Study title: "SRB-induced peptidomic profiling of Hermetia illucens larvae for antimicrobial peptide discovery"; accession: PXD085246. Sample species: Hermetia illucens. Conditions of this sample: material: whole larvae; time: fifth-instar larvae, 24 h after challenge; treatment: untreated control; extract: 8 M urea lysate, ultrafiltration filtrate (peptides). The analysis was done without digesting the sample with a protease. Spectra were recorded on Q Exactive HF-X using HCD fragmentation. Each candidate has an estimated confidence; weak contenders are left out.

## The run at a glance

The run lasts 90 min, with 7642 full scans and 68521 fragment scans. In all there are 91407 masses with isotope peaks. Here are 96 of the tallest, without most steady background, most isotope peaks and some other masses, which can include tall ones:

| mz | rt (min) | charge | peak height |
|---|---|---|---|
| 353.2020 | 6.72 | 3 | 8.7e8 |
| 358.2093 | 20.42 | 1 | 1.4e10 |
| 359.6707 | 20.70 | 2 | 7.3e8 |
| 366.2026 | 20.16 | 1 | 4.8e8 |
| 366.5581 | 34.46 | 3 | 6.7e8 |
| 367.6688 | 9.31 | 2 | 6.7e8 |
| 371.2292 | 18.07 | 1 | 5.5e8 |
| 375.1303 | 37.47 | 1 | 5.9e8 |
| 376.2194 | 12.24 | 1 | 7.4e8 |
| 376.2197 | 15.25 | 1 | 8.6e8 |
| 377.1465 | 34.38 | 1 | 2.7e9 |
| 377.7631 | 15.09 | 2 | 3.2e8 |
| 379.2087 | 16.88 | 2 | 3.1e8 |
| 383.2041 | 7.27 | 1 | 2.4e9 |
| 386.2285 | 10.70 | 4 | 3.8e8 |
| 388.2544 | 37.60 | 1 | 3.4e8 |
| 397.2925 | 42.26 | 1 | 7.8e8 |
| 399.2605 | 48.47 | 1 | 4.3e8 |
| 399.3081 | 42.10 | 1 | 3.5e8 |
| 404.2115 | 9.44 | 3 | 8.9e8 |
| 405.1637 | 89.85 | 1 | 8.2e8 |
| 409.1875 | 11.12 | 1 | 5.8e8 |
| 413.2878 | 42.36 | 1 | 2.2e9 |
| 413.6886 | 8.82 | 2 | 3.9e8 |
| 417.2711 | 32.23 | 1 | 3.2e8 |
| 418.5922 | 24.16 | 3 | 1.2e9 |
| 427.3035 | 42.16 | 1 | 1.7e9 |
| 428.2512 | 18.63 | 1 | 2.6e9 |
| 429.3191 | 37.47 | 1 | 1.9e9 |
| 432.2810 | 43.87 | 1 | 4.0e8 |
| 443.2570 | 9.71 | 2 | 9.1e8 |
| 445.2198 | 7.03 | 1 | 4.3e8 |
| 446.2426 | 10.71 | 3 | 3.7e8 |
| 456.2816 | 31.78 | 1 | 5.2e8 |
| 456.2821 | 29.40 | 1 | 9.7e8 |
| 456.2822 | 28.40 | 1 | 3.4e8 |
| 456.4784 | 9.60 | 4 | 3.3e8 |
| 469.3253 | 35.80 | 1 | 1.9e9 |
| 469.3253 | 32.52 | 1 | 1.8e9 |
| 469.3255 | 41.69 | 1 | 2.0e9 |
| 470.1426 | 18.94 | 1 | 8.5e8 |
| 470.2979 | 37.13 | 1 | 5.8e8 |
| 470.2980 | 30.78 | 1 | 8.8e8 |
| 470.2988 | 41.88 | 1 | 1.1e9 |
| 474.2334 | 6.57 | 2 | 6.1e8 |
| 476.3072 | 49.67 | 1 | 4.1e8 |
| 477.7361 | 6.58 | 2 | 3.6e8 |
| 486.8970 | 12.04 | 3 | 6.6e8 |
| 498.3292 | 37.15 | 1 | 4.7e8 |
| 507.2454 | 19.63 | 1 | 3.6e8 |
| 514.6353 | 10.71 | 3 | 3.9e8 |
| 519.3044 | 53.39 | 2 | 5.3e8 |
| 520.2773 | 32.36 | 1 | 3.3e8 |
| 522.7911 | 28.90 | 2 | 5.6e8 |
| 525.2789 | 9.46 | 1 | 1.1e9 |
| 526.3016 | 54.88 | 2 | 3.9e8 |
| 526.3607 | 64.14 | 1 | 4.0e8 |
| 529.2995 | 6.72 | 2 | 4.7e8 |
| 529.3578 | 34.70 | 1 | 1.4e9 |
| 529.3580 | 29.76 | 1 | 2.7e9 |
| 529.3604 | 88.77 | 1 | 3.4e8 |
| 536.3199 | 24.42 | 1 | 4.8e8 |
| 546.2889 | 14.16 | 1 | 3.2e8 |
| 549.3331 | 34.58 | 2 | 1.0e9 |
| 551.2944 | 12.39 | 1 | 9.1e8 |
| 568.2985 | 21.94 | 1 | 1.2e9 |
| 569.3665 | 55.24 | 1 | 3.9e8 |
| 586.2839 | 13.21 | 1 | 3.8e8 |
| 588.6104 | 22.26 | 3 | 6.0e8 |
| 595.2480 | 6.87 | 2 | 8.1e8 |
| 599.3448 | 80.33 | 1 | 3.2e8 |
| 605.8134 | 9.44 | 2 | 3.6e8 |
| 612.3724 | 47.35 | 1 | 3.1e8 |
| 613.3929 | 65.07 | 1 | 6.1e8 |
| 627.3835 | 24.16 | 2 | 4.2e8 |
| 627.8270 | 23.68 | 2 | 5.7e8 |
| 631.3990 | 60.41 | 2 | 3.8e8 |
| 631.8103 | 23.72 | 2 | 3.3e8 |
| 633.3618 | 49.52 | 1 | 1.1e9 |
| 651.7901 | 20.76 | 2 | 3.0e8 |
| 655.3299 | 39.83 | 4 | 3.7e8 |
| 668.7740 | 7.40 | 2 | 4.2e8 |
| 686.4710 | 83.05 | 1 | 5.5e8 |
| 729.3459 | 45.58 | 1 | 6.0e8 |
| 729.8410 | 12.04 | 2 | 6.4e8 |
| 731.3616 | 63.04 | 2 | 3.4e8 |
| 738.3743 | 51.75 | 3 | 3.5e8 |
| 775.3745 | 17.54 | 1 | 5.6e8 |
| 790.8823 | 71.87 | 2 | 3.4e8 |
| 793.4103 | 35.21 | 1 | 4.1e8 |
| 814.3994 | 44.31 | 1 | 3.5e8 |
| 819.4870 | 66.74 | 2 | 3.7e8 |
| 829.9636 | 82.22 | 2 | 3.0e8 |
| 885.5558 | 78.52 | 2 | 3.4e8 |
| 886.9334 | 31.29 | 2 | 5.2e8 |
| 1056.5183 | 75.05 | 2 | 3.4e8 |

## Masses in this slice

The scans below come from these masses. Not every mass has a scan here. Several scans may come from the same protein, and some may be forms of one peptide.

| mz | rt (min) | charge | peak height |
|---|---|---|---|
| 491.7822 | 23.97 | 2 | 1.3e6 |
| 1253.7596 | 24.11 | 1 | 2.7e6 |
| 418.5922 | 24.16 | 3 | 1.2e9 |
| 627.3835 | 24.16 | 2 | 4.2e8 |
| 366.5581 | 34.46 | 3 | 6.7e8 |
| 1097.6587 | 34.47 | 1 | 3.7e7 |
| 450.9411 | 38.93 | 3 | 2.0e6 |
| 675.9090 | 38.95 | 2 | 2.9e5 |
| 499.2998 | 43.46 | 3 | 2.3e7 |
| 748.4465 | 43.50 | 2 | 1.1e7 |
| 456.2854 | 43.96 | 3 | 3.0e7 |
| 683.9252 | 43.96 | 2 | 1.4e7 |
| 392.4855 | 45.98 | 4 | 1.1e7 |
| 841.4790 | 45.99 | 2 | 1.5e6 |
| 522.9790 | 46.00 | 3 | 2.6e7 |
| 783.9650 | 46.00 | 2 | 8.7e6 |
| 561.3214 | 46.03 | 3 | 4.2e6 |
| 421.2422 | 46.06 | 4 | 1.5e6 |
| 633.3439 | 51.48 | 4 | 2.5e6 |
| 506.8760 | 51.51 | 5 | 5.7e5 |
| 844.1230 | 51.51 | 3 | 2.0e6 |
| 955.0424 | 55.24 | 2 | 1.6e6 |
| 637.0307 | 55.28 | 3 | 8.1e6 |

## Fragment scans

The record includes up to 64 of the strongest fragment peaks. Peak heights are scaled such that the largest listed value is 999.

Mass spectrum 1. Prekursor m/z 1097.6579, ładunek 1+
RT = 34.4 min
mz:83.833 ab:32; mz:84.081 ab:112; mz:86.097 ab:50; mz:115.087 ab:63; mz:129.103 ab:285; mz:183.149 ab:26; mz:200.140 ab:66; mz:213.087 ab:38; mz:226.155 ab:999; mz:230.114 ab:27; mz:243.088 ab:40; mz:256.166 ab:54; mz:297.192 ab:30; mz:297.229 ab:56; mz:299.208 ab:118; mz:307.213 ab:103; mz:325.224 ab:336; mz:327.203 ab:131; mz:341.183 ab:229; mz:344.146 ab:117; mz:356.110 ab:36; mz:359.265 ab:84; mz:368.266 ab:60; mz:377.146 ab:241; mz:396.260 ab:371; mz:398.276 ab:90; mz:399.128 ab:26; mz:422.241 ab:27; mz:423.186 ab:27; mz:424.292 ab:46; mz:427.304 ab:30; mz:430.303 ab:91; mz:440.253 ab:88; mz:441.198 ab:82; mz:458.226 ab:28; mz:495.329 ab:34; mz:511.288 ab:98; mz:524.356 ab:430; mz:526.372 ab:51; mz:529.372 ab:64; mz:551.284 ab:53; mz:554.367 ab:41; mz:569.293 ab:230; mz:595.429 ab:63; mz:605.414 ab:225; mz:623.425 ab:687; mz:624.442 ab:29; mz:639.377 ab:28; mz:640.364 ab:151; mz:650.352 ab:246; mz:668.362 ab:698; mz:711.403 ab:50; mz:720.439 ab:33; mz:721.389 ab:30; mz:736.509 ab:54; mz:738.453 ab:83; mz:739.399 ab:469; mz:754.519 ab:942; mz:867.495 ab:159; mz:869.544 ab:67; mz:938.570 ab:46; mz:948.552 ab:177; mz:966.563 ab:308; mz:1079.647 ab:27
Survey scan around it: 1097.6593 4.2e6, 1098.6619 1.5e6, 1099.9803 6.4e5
Explained peaks: 359.27 (y(3)), 430.30 (y(4)), 529.37 (y(5)), 754.52 (y(7)), 869.54 (y(8)), 344.15 (b(3)), 441.20 (b(4)), 569.29 (b(5)), 668.36 (b(6)), 739.40 (b(7)), 867.50 (b(8)), 966.56 (b(9)), 551.28 (b(5)-H2O), 650.35 (b(6)-H2O), 721.39 (b(7)-H2O), 948.55 (b(9)-H2O), 640.36 (a(6)), 711.40 (a(7)), 938.57 (a(9)), 1079.65 (precursor-H2O), 299.21 (internal KVA), 325.22 (internal PKV), 341.18 (internal DPK), 396.26 (internal PKVA), 398.28 (internal VAKV), 427.30 (internal KVAK), 440.25 (internal DPKV), 524.36 (internal PKVAK), 623.43 (internal PKVAKV), 84.08 (imm K-NH3), 86.10 (imm L/I)
Hits:
- LDDPKVAKVL (0.99)
Source protein: Uncharacterized protein (HERILL_LOCUS6160, A0A7R8UMF6)

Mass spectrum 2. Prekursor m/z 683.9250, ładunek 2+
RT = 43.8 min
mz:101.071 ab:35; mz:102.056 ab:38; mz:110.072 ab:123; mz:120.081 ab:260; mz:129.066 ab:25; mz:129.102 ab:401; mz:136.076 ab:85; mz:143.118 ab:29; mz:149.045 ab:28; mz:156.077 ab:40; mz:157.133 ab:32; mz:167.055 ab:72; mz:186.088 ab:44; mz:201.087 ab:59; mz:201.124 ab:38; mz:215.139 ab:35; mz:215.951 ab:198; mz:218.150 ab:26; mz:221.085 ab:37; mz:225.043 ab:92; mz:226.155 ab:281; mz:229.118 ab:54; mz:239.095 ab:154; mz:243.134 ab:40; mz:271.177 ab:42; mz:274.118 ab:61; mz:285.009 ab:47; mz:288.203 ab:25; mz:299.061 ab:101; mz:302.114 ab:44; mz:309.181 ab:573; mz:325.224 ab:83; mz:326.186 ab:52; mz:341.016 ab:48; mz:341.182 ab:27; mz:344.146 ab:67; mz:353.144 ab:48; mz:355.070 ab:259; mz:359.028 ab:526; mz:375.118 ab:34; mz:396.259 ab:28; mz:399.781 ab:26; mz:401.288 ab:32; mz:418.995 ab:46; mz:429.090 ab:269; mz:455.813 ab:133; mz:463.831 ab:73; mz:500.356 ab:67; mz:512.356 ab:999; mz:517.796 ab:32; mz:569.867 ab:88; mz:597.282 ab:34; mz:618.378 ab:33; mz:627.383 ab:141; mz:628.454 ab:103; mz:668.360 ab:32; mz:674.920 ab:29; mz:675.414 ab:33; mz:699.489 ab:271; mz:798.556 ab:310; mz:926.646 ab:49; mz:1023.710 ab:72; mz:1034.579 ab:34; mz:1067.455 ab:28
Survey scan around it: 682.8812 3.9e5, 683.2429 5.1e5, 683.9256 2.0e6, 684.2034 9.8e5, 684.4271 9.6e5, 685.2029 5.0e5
Compared with scan 1, this peptide measures about 269.18 Da heavier. Shared peaks include that scan's b(3) and b(6). Moved by the same mass: that scan's y(3) to 628.45 (y(5) here), y(4) to 699.49 (y(6) here), y(5) to 798.56 (y(7) here), y(7) to 1023.71 (y(9) here).
Explained peaks: 288.20 (y(2)), 401.29 (y(3)), 500.36 (y(4)), 628.45 (y(5)), 699.49 (y(6)), 798.56 (y(7)), 399.78 (y(7) 2+), 926.65 (y(8)), 463.83 (y(8) 2+), 1023.71 (y(9)), 512.36 (y(9) 2+), 569.87 (y(10) 2+), 627.38 (y(11) 2+), 229.12 (b(2)), 344.15 (b(3)), 668.36 (b(6)), 618.38 (b(11) 2+), 271.18 (y(2)-NH3), 201.12 (a(2)), 674.92 (precursor-H2O 2+), 675.41 (precursor-NH3 2+), 325.22 (internal PKV), 341.18 (internal DPK), 396.26 (internal PKVA)
Hits:
- LDDPKVAKVLRL (0.99)
Source protein: Uncharacterized protein (HERILL_LOCUS6160, A0A7R8UMF6)

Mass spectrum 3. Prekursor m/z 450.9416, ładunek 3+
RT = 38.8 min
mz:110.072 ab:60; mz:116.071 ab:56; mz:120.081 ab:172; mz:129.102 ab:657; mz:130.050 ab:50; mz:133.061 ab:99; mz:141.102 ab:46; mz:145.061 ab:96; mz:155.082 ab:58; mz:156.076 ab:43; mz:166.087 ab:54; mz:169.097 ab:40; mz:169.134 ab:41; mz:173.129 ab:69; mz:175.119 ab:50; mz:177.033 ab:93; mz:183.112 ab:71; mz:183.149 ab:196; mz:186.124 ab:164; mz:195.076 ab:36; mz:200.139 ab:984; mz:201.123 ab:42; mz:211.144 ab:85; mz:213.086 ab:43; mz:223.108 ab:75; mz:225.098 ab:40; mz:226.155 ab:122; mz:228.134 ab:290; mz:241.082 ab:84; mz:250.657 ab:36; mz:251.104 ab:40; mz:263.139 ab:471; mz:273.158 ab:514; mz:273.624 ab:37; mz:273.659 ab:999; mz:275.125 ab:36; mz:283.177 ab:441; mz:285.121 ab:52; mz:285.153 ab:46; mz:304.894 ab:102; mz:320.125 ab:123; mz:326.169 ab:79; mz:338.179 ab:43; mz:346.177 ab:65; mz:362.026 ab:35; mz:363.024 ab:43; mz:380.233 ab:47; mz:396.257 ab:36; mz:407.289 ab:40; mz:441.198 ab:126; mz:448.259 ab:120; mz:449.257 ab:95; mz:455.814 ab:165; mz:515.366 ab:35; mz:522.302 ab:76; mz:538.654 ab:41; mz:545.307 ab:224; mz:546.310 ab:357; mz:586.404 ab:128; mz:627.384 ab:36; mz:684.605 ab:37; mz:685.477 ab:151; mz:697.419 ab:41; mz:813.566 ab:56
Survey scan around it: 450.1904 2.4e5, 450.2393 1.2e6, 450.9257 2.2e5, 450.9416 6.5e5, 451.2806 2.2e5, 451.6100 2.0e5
Explained peaks: 175.12 (y(1)), 515.37 (y(4)), 586.40 (y(5)), 685.48 (y(6)), 813.57 (y(7)), 407.29 (y(7) 2+), 455.81 (y(8) 2+), 627.38 (y(11) 2+), 211.14 (b(2)), 326.17 (b(3)), 441.20 (b(4)), 183.15 (a(2))
Hits:
- PLDDPKVAKVLR (0.90)
Source protein: Uncharacterized protein (HERILL_LOCUS6160, A0A7R8UMF6)

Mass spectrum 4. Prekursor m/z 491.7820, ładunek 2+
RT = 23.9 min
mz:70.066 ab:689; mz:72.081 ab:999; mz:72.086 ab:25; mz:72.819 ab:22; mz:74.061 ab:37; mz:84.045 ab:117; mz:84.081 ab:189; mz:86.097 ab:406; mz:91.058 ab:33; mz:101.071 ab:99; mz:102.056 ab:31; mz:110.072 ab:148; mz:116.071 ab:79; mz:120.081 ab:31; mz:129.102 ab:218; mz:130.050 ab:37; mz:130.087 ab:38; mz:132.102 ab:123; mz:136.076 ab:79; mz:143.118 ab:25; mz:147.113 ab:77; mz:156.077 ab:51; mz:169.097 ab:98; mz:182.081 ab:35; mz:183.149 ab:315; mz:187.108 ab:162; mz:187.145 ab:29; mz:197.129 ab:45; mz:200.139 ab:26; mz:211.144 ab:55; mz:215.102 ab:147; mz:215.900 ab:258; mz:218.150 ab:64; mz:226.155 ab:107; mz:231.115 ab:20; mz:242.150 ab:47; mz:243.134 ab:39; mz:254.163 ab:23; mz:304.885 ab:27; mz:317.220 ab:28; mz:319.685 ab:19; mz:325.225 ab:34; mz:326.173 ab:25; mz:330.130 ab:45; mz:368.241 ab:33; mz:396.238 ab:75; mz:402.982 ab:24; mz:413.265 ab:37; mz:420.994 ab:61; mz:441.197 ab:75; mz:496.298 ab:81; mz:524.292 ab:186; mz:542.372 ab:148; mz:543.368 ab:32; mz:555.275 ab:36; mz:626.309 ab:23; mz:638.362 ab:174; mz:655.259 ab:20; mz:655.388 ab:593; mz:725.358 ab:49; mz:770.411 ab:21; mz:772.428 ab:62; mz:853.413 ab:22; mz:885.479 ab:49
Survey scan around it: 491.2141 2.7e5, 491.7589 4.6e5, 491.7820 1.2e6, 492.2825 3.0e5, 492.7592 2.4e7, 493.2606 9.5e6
Compared with scan 3, this peptide measures about 368.25 Da lighter. Shared peaks include scan 3's b(2), b(3) and b(4). Moved by the same mass: scan 3's y(4) to 147.11 (y(1) here), y(5) to 218.15 (y(2) here), y(6) to 317.22 (y(3) here).
Explained peaks: 147.11 (y(1)), 218.15 (y(2)), 317.22 (y(3)), 542.37 (y(5)), 772.43 (y(7)), 211.14 (b(2)), 326.17 (b(3)), 441.20 (b(4)), 129.10 (y(1)-H2O), 130.09 (y(1)-NH3), 200.14 (y(2)-H2O), 183.15 (a(2)), 226.16 (internal PK), 325.23 (internal PKV), 70.07 (imm P), 72.08 (imm V), 84.08 (imm K-NH3), 86.10 (imm L/I)
Hits:
- PLDDPKVAK (0.99)
Source protein: Uncharacterized protein (HERILL_LOCUS6160, A0A7R8UMF6)

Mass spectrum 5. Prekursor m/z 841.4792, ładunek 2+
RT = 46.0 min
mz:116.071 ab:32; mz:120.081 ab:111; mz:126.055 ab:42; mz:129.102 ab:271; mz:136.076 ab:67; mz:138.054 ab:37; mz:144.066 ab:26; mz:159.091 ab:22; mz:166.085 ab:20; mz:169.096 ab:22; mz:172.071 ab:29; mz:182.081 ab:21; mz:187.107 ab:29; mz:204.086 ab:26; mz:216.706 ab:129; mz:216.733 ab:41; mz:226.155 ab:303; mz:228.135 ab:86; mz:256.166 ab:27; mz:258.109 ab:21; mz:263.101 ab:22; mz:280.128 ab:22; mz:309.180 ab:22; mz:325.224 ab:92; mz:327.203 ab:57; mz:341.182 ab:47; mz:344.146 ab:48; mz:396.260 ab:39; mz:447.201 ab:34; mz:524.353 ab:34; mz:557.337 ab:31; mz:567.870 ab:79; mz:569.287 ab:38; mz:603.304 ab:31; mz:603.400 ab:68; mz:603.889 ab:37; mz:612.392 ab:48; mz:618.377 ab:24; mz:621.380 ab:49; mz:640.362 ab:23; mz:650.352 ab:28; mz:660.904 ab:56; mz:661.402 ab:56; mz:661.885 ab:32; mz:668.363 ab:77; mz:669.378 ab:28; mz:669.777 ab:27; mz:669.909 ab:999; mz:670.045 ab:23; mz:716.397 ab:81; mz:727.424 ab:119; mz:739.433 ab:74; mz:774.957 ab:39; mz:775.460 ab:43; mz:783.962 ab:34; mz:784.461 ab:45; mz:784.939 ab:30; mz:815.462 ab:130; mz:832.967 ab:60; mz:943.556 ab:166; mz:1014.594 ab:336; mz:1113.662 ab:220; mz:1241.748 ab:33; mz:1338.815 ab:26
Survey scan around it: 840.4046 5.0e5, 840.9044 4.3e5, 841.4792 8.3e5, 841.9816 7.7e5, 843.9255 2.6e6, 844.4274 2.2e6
Relative to scan 2, this peptide measures about 315.11 Da heavier. Recurring here: scan 2's b(3), b(6) and b(11) 2+. Moved by the same mass: that scan's y(2) to 603.30 (y(5) here), y(3) to 716.40 (y(6) here), y(4) to 815.46 (y(7) here), y(5) to 943.56 (y(8) here), y(6) to 1014.59 (y(9) here).
Explained peaks: 447.20 (y(4)), 603.30 (y(5)), 716.40 (y(6)), 815.46 (y(7)), 943.56 (y(8)), 1014.59 (y(9)), 1113.66 (y(10)), 557.34 (y(10) 2+), 1241.75 (y(11)), 621.38 (y(11) 2+), 1338.82 (y(12)), 669.91 (y(12) 2+), 727.42 (y(13) 2+), 784.94 (y(14) 2+), 344.15 (b(3)), 569.29 (b(5)), 668.36 (b(6)), 618.38 (b(11) 2+), 739.43 (b(13) 2+), 774.96 (b(14) 2+), 660.90 (y(12)-H2O 2+), 661.40 (y(12)-NH3 2+), 650.35 (b(6)-H2O), 640.36 (a(6)), 832.97 (precursor-NH3 2+), 226.16 (internal PK), 325.22 (internal PKV), 341.18 (internal DPK), 396.26 (internal PKVA), 524.35 (internal PKVAK), 775.46 (b(14) 2+ isotope)
Hits:
- LDDPKVAKVLRLEAD (0.99)
Source protein: Uncharacterized protein (HERILL_LOCUS6160, A0A7R8UMF6)

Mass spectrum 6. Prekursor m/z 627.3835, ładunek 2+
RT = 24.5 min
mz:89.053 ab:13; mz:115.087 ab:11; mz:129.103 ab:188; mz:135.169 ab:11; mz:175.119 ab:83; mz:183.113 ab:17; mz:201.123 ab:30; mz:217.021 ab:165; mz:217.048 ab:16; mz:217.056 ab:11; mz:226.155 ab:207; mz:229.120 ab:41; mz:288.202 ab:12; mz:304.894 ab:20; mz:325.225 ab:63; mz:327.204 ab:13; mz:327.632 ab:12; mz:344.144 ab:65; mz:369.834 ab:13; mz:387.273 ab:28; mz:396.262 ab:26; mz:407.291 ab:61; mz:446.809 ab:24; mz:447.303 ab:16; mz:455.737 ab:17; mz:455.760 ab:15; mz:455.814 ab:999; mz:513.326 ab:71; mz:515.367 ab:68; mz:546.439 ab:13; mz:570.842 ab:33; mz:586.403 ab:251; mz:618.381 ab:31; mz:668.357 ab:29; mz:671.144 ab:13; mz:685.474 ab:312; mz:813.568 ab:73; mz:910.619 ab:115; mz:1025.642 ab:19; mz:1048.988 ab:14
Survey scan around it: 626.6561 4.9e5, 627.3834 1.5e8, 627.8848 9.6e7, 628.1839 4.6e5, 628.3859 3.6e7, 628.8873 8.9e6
Compared with scan 3, the neutral mass is about 97.05 Da lighter. Recurring here: scan 3's y(1), y(4), y(5), y(6), y(7), y(7) 2+ and y(8) 2+. Shifted by that mass: that scan's b(3) to 229.12 (b(2) here), b(4) to 344.14 (b(3) here).
Explained peaks: 175.12 (y(1)), 288.20 (y(2)), 387.27 (y(3)), 515.37 (y(4)), 586.40 (y(5)), 685.47 (y(6)), 813.57 (y(7)), 407.29 (y(7) 2+), 910.62 (y(8)), 455.81 (y(8) 2+), 1025.64 (y(9)), 513.33 (y(9) 2+), 570.84 (y(10) 2+), 229.12 (b(2)), 344.14 (b(3)), 668.36 (b(6)), 447.30 (y(8)-NH3 2+), 201.12 (a(2)), 618.38 (precursor-H2O 2+), 226.16 (internal PK), 325.23 (internal PKV), 396.26 (internal PKVA)
Hits:
- LDDPKVAKVLR (0.99)
Source protein: Uncharacterized protein (HERILL_LOCUS6160, A0A7R8UMF6)

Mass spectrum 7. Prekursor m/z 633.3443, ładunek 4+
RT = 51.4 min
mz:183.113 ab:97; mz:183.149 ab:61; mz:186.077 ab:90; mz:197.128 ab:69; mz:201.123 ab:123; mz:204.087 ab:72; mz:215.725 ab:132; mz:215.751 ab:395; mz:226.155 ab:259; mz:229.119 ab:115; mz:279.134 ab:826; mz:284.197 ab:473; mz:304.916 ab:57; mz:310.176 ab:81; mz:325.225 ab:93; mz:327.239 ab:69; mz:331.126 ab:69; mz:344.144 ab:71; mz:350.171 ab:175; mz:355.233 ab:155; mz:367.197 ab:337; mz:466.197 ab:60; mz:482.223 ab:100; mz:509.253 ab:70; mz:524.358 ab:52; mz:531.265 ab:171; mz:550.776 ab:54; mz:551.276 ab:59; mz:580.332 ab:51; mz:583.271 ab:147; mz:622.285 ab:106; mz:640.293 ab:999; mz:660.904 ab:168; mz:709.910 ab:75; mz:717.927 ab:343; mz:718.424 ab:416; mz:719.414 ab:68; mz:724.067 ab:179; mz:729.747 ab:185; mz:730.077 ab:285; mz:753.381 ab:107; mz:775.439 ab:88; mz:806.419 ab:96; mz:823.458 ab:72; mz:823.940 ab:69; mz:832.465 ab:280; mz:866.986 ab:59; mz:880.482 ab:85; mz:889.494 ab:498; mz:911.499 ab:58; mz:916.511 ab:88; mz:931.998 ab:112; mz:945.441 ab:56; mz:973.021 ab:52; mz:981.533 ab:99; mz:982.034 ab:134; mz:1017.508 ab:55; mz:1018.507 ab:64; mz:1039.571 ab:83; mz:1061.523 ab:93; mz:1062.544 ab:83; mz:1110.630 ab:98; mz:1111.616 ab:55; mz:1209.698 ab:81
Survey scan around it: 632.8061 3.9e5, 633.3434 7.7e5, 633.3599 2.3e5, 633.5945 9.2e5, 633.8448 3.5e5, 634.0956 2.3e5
Against scan 2, the neutral mass is about 1163.51 Da heavier. Shared peaks include scan 2's b(2) and b(3). Shifted by that mass, divided by the ion's charge: scan 2's y(7) 2+ to 981.53 (y(18) 2+ here).
Explained peaks: 310.18 (y(2)), 367.20 (y(3)), 482.22 (y(4)), 583.27 (y(5)), 640.29 (y(6)), 753.38 (y(7)), 932.00 (y(17) 2+), 981.53 (y(18) 2+), 729.75 (y(20) 3+), 806.42 (y(22) 3+), 229.12 (b(2)), 344.14 (b(3)), 832.47 (b(15) 2+), 889.49 (b(16) 2+), 350.17 (y(3)-NH3), 622.29 (y(6)-H2O), 973.02 (y(18)-NH3 2+), 551.28 (b(5)-H2O), 823.46 (b(15)-H2O 2+), 880.48 (b(16)-H2O 2+), 201.12 (a(2)), 325.23 (internal PKV), 331.13 (internal GTDG), 524.36 (internal PKVAK), 730.08 (y(20) 3+ isotope), 982.03 (y(18) 2+ isotope)
Hits:
- LDDPKVAKVLRLEADNIGTDGYK (0.99)
Source protein: Uncharacterized protein (HERILL_LOCUS6160, A0A7R8UMF6)

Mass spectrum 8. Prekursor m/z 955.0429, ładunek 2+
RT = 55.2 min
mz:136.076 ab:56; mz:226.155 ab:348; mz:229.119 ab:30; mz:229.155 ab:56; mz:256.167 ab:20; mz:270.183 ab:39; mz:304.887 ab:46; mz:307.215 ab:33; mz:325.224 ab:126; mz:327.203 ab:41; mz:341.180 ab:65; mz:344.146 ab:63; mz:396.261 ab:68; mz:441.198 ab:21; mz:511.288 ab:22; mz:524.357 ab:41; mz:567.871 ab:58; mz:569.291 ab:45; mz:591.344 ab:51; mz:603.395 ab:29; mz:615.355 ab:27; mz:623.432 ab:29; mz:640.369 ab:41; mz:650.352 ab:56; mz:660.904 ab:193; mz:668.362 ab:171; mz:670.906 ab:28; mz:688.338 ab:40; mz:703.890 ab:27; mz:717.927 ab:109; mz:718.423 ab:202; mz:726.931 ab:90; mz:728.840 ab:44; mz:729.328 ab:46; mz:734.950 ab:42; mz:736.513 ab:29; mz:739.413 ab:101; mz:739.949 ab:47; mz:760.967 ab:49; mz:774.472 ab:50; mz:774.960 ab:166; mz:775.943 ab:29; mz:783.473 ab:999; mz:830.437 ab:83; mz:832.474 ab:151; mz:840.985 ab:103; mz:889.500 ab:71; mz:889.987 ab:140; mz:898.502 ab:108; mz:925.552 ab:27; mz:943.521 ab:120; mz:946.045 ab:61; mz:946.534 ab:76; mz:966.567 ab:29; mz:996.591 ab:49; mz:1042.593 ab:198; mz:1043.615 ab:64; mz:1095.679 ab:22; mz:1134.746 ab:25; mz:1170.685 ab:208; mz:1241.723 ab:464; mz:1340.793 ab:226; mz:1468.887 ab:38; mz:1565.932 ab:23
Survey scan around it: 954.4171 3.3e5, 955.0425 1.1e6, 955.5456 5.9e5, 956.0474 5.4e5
Against scan 5, this peptide measures about 227.13 Da heavier. Recurring here: that scan's b(3), b(5), b(6) and b(14) 2+. Moved by the same mass: that scan's y(5) to 830.44 (y(7) here), y(6) to 943.52 (y(8) here), y(7) to 1042.59 (y(9) here), y(8) to 1170.69 (y(10) here), y(9) to 1241.72 (y(11) here).
Explained peaks: 830.44 (y(7)), 943.52 (y(8)), 1042.59 (y(9)), 1170.69 (y(10)), 1241.72 (y(11)), 1340.79 (y(12)), 670.91 (y(12) 2+), 1468.89 (y(13)), 734.95 (y(13) 2+), 1565.93 (y(14)), 783.47 (y(14) 2+), 840.99 (y(15) 2+), 898.50 (y(16) 2+), 229.12 (b(2)), 344.15 (b(3)), 441.20 (b(4)), 569.29 (b(5)), 668.36 (b(6)), 966.57 (b(9)), 774.96 (b(14) 2+), 832.47 (b(15) 2+), 889.50 (b(16) 2+), 774.47 (y(14)-H2O 2+), 889.99 (y(16)-NH3 2+), 650.35 (b(6)-H2O), 640.37 (a(6)), 946.05 (precursor-H2O 2+), 946.53 (precursor-NH3 2+), 226.16 (internal PK), 325.22 (internal PKV), 341.18 (internal DPK), 396.26 (internal PKVA), 524.36 (internal PKVAK)
Hits:
- LDDPKVAKVLRLEADNI (0.99)
Source protein: Uncharacterized protein (HERILL_LOCUS6160, A0A7R8UMF6)

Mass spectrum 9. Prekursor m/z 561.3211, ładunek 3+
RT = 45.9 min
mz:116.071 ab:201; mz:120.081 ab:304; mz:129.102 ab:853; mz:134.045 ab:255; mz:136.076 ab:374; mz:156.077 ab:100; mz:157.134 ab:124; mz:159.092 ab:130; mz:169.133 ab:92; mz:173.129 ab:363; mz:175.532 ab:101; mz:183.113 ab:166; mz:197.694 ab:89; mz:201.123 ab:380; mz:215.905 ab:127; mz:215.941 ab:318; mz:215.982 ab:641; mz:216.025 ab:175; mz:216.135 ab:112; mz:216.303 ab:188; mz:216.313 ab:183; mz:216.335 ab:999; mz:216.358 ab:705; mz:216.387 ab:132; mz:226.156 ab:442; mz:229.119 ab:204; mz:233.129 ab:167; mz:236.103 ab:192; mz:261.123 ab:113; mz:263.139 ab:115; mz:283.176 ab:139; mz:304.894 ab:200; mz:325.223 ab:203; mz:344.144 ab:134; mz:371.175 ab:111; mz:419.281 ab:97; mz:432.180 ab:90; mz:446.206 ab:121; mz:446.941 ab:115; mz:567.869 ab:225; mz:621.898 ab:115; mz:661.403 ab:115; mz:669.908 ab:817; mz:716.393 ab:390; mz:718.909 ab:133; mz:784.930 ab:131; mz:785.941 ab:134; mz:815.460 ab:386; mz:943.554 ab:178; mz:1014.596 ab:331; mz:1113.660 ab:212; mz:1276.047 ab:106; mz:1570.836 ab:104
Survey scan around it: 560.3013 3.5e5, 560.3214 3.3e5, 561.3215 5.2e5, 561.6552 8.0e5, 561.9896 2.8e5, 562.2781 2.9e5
The same neutral mass as scan 5, in a different charge state and at about the same time. Recurring here: that scan's b(3), y(6), y(7), y(8), y(9), y(10), y(12) 2+ and y(14) 2+.
Explained peaks: 134.05 (y(1)), 716.39 (y(6)), 815.46 (y(7)), 943.55 (y(8)), 1014.60 (y(9)), 1113.66 (y(10)), 669.91 (y(12) 2+), 446.94 (y(12) 3+), 784.93 (y(14) 2+), 229.12 (b(2)), 344.14 (b(3)), 718.91 (y(13)-NH3 2+), 201.12 (a(2)), 325.22 (internal PKV)
Hits:
- LDDPKVAKVLRLEAD (0.99)
Source protein: Uncharacterized protein (HERILL_LOCUS6160, A0A7R8UMF6)

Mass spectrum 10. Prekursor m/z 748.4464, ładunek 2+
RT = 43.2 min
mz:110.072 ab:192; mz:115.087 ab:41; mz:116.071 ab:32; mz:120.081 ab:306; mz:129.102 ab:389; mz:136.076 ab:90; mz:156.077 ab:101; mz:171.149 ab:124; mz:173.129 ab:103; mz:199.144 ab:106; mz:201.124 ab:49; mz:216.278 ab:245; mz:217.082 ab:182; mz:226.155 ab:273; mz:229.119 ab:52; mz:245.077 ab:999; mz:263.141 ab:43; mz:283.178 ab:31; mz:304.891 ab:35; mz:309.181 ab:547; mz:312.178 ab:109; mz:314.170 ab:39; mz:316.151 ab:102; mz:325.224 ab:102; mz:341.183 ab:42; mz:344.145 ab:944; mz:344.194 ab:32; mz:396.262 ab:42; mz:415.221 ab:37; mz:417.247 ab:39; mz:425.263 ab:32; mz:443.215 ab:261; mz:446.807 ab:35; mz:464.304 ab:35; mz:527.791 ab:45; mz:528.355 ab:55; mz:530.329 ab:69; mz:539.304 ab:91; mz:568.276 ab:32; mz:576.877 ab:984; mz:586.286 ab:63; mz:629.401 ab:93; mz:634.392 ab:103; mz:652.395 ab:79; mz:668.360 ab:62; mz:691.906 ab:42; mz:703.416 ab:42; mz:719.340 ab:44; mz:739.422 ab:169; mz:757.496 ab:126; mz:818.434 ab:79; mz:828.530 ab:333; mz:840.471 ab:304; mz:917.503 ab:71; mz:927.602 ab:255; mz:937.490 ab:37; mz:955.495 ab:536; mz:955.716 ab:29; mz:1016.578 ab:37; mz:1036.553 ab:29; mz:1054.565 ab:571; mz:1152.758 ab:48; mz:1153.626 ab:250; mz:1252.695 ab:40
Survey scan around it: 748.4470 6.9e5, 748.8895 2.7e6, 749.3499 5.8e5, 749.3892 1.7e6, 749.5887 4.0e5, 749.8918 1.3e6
Against scan 2, this peptide measures about 129.04 Da heavier. Recurring here: that scan's b(2), b(3) and b(6). Moved by the same mass: scan 2's y(2) to 417.25 (y(3) here), y(3) to 530.33 (y(4) here), y(4) to 629.40 (y(5) here), y(5) to 757.50 (y(6) here), y(6) to 828.53 (y(7) here).
Explained peaks: 417.25 (y(3)), 530.33 (y(4)), 629.40 (y(5)), 757.50 (y(6)), 828.53 (y(7)), 927.60 (y(8)), 464.30 (y(8) 2+), 528.36 (y(9) 2+), 1152.76 (y(10)), 576.88 (y(10) 2+), 634.39 (y(11) 2+), 691.91 (y(12) 2+), 229.12 (b(2)), 344.15 (b(3)), 668.36 (b(6)), 201.12 (a(2)), 316.15 (a(3)), 325.22 (internal PKV), 341.18 (internal DPK), 396.26 (internal PKVA)
Hits:
- LDDPKVAKVLRLE (0.99)
Source protein: Uncharacterized protein (HERILL_LOCUS6160, A0A7R8UMF6)

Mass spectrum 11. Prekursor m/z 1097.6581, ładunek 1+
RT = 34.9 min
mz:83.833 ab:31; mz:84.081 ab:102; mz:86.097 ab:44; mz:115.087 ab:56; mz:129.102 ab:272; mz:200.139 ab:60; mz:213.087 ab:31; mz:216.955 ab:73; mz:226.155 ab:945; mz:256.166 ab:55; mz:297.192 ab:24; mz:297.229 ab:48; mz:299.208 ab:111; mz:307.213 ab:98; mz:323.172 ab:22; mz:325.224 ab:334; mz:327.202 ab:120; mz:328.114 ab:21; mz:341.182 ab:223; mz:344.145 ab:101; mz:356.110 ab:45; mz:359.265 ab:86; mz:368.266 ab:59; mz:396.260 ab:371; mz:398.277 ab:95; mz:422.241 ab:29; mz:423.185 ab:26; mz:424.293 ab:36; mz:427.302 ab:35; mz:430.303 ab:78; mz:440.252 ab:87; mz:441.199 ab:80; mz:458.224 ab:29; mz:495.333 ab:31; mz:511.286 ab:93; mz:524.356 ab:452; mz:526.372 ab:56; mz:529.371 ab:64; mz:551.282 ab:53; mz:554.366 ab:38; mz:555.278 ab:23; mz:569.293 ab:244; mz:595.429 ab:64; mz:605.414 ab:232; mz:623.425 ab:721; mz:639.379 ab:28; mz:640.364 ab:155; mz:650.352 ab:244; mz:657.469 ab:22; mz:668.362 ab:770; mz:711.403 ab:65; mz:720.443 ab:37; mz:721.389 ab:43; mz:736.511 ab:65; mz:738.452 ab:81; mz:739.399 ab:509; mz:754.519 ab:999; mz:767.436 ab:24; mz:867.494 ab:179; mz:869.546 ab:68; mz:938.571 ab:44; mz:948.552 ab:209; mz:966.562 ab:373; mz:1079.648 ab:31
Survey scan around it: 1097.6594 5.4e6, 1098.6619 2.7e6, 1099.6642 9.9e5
Same precursor as scan 1. The peaks in common include that scan's b(7), b(8), b(9), y(3), y(4), y(5), y(7) and y(8).
Explained peaks: 359.27 (y(3)), 430.30 (y(4)), 529.37 (y(5)), 657.47 (y(6)), 754.52 (y(7)), 869.55 (y(8)), 344.15 (b(3)), 441.20 (b(4)), 569.29 (b(5)), 668.36 (b(6)), 739.40 (b(7)), 867.49 (b(8)), 966.56 (b(9)), 551.28 (b(5)-H2O), 650.35 (b(6)-H2O), 721.39 (b(7)-H2O), 948.55 (b(9)-H2O), 640.36 (a(6)), 711.40 (a(7)), 938.57 (a(9)), 1079.65 (precursor-H2O), 200.14 (internal AK), 213.09 (internal DP), 226.16 (internal PK), 299.21 (internal KVA), 325.22 (internal PKV), 328.11 (internal DDP), 341.18 (internal DPK), 396.26 (internal PKVA), 398.28 (internal VAKV), 427.30 (internal KVAK), 440.25 (internal DPKV), 524.36 (internal PKVAK), 623.43 (internal PKVAKV), 84.08 (imm K-NH3), 86.10 (imm L/I)
Hits:
- LDDPKVAKVL (0.99)
Source protein: Uncharacterized protein (HERILL_LOCUS6160, A0A7R8UMF6)

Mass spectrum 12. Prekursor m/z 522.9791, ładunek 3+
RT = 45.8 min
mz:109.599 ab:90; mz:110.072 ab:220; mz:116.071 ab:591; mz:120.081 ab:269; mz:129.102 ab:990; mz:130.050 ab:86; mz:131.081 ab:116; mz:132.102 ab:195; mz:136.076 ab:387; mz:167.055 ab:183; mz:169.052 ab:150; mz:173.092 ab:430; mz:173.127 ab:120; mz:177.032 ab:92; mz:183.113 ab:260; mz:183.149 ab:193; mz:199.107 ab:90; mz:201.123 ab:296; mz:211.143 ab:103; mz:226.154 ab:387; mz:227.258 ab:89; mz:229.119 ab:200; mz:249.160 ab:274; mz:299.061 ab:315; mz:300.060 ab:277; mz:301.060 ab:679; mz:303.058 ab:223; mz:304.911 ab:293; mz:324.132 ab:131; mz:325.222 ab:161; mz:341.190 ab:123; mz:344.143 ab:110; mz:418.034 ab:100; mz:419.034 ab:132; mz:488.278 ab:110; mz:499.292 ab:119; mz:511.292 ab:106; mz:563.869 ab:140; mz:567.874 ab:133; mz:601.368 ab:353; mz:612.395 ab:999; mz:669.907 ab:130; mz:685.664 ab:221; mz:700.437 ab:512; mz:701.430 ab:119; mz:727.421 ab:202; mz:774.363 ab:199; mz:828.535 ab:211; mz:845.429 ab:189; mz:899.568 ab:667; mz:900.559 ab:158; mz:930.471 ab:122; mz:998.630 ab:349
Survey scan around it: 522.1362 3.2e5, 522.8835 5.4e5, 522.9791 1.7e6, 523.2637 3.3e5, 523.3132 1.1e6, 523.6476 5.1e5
Against scan 10, the neutral mass is about 71.04 Da heavier. The peaks in common include scan 10's b(2) and b(3). Moved by the same mass: that scan's y(3) to 488.28 (y(4) here), y(4) to 601.37 (y(5) here), y(5) to 700.44 (y(6) here), y(6) to 828.54 (y(7) here), y(7) to 899.57 (y(8) here).
Explained peaks: 488.28 (y(4)), 601.37 (y(5)), 700.44 (y(6)), 828.54 (y(7)), 899.57 (y(8)), 998.63 (y(9)), 563.87 (y(10) 2+), 612.40 (y(11) 2+), 669.91 (y(12) 2+), 727.42 (y(13) 2+), 229.12 (b(2)), 344.14 (b(3)), 201.12 (a(2)), 325.22 (internal PKV)
Hits:
- LDDPKVAKVLRLEA (0.99)
Source protein: Uncharacterized protein (HERILL_LOCUS6160, A0A7R8UMF6)

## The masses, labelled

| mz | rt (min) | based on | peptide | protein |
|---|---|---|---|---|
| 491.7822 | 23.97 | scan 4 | PLDDPKVAK | Uncharacterized protein (A0A7R8UMF6) |
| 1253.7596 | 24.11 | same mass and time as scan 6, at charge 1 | LDDPKVAKVLR | Uncharacterized protein (A0A7R8UMF6) |
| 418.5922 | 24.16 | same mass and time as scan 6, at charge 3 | LDDPKVAKVLR | Uncharacterized protein (A0A7R8UMF6) |
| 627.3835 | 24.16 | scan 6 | LDDPKVAKVLR | Uncharacterized protein (A0A7R8UMF6) |
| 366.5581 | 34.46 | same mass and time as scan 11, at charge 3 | LDDPKVAKVL | Uncharacterized protein (A0A7R8UMF6) |
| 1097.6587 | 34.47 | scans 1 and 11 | LDDPKVAKVL | Uncharacterized protein (A0A7R8UMF6) |
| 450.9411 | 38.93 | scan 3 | PLDDPKVAKVLR | Uncharacterized protein (A0A7R8UMF6) |
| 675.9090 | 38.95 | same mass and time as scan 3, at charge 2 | PLDDPKVAKVLR | Uncharacterized protein (A0A7R8UMF6) |
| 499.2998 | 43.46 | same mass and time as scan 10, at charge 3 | LDDPKVAKVLRLE | Uncharacterized protein (A0A7R8UMF6) |
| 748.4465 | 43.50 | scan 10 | LDDPKVAKVLRLE | Uncharacterized protein (A0A7R8UMF6) |
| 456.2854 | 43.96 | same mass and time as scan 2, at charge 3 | LDDPKVAKVLRL | Uncharacterized protein (A0A7R8UMF6) |
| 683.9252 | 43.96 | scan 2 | LDDPKVAKVLRL | Uncharacterized protein (A0A7R8UMF6) |
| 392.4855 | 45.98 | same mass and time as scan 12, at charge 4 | LDDPKVAKVLRLEA | Uncharacterized protein (A0A7R8UMF6) |
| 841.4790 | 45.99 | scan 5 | LDDPKVAKVLRLEAD | Uncharacterized protein (A0A7R8UMF6) |
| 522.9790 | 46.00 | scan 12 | LDDPKVAKVLRLEA | Uncharacterized protein (A0A7R8UMF6) |
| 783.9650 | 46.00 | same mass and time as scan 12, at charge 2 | LDDPKVAKVLRLEA | Uncharacterized protein (A0A7R8UMF6) |
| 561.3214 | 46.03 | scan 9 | LDDPKVAKVLRLEAD | Uncharacterized protein (A0A7R8UMF6) |
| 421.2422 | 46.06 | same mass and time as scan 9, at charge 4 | LDDPKVAKVLRLEAD | Uncharacterized protein (A0A7R8UMF6) |
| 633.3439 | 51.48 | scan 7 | LDDPKVAKVLRLEADNIGTDGYK | Uncharacterized protein (A0A7R8UMF6) |
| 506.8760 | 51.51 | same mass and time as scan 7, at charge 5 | LDDPKVAKVLRLEADNIGTDGYK | Uncharacterized protein (A0A7R8UMF6) |
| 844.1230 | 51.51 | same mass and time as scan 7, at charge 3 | LDDPKVAKVLRLEADNIGTDGYK | Uncharacterized protein (A0A7R8UMF6) |
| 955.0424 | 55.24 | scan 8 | LDDPKVAKVLRLEADNI | Uncharacterized protein (A0A7R8UMF6) |
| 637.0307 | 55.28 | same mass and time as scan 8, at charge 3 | LDDPKVAKVLRLEADNI | Uncharacterized protein (A0A7R8UMF6) |

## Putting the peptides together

- Scans 1, 2, 3, 4, 5, 6, 7, 8, 9, 10, 11 and 12: 10 peptides of Uncharacterized protein (HERILL_LOCUS6160, A0A7R8UMF6). These scans cover residues 18-41 of its 104 residues.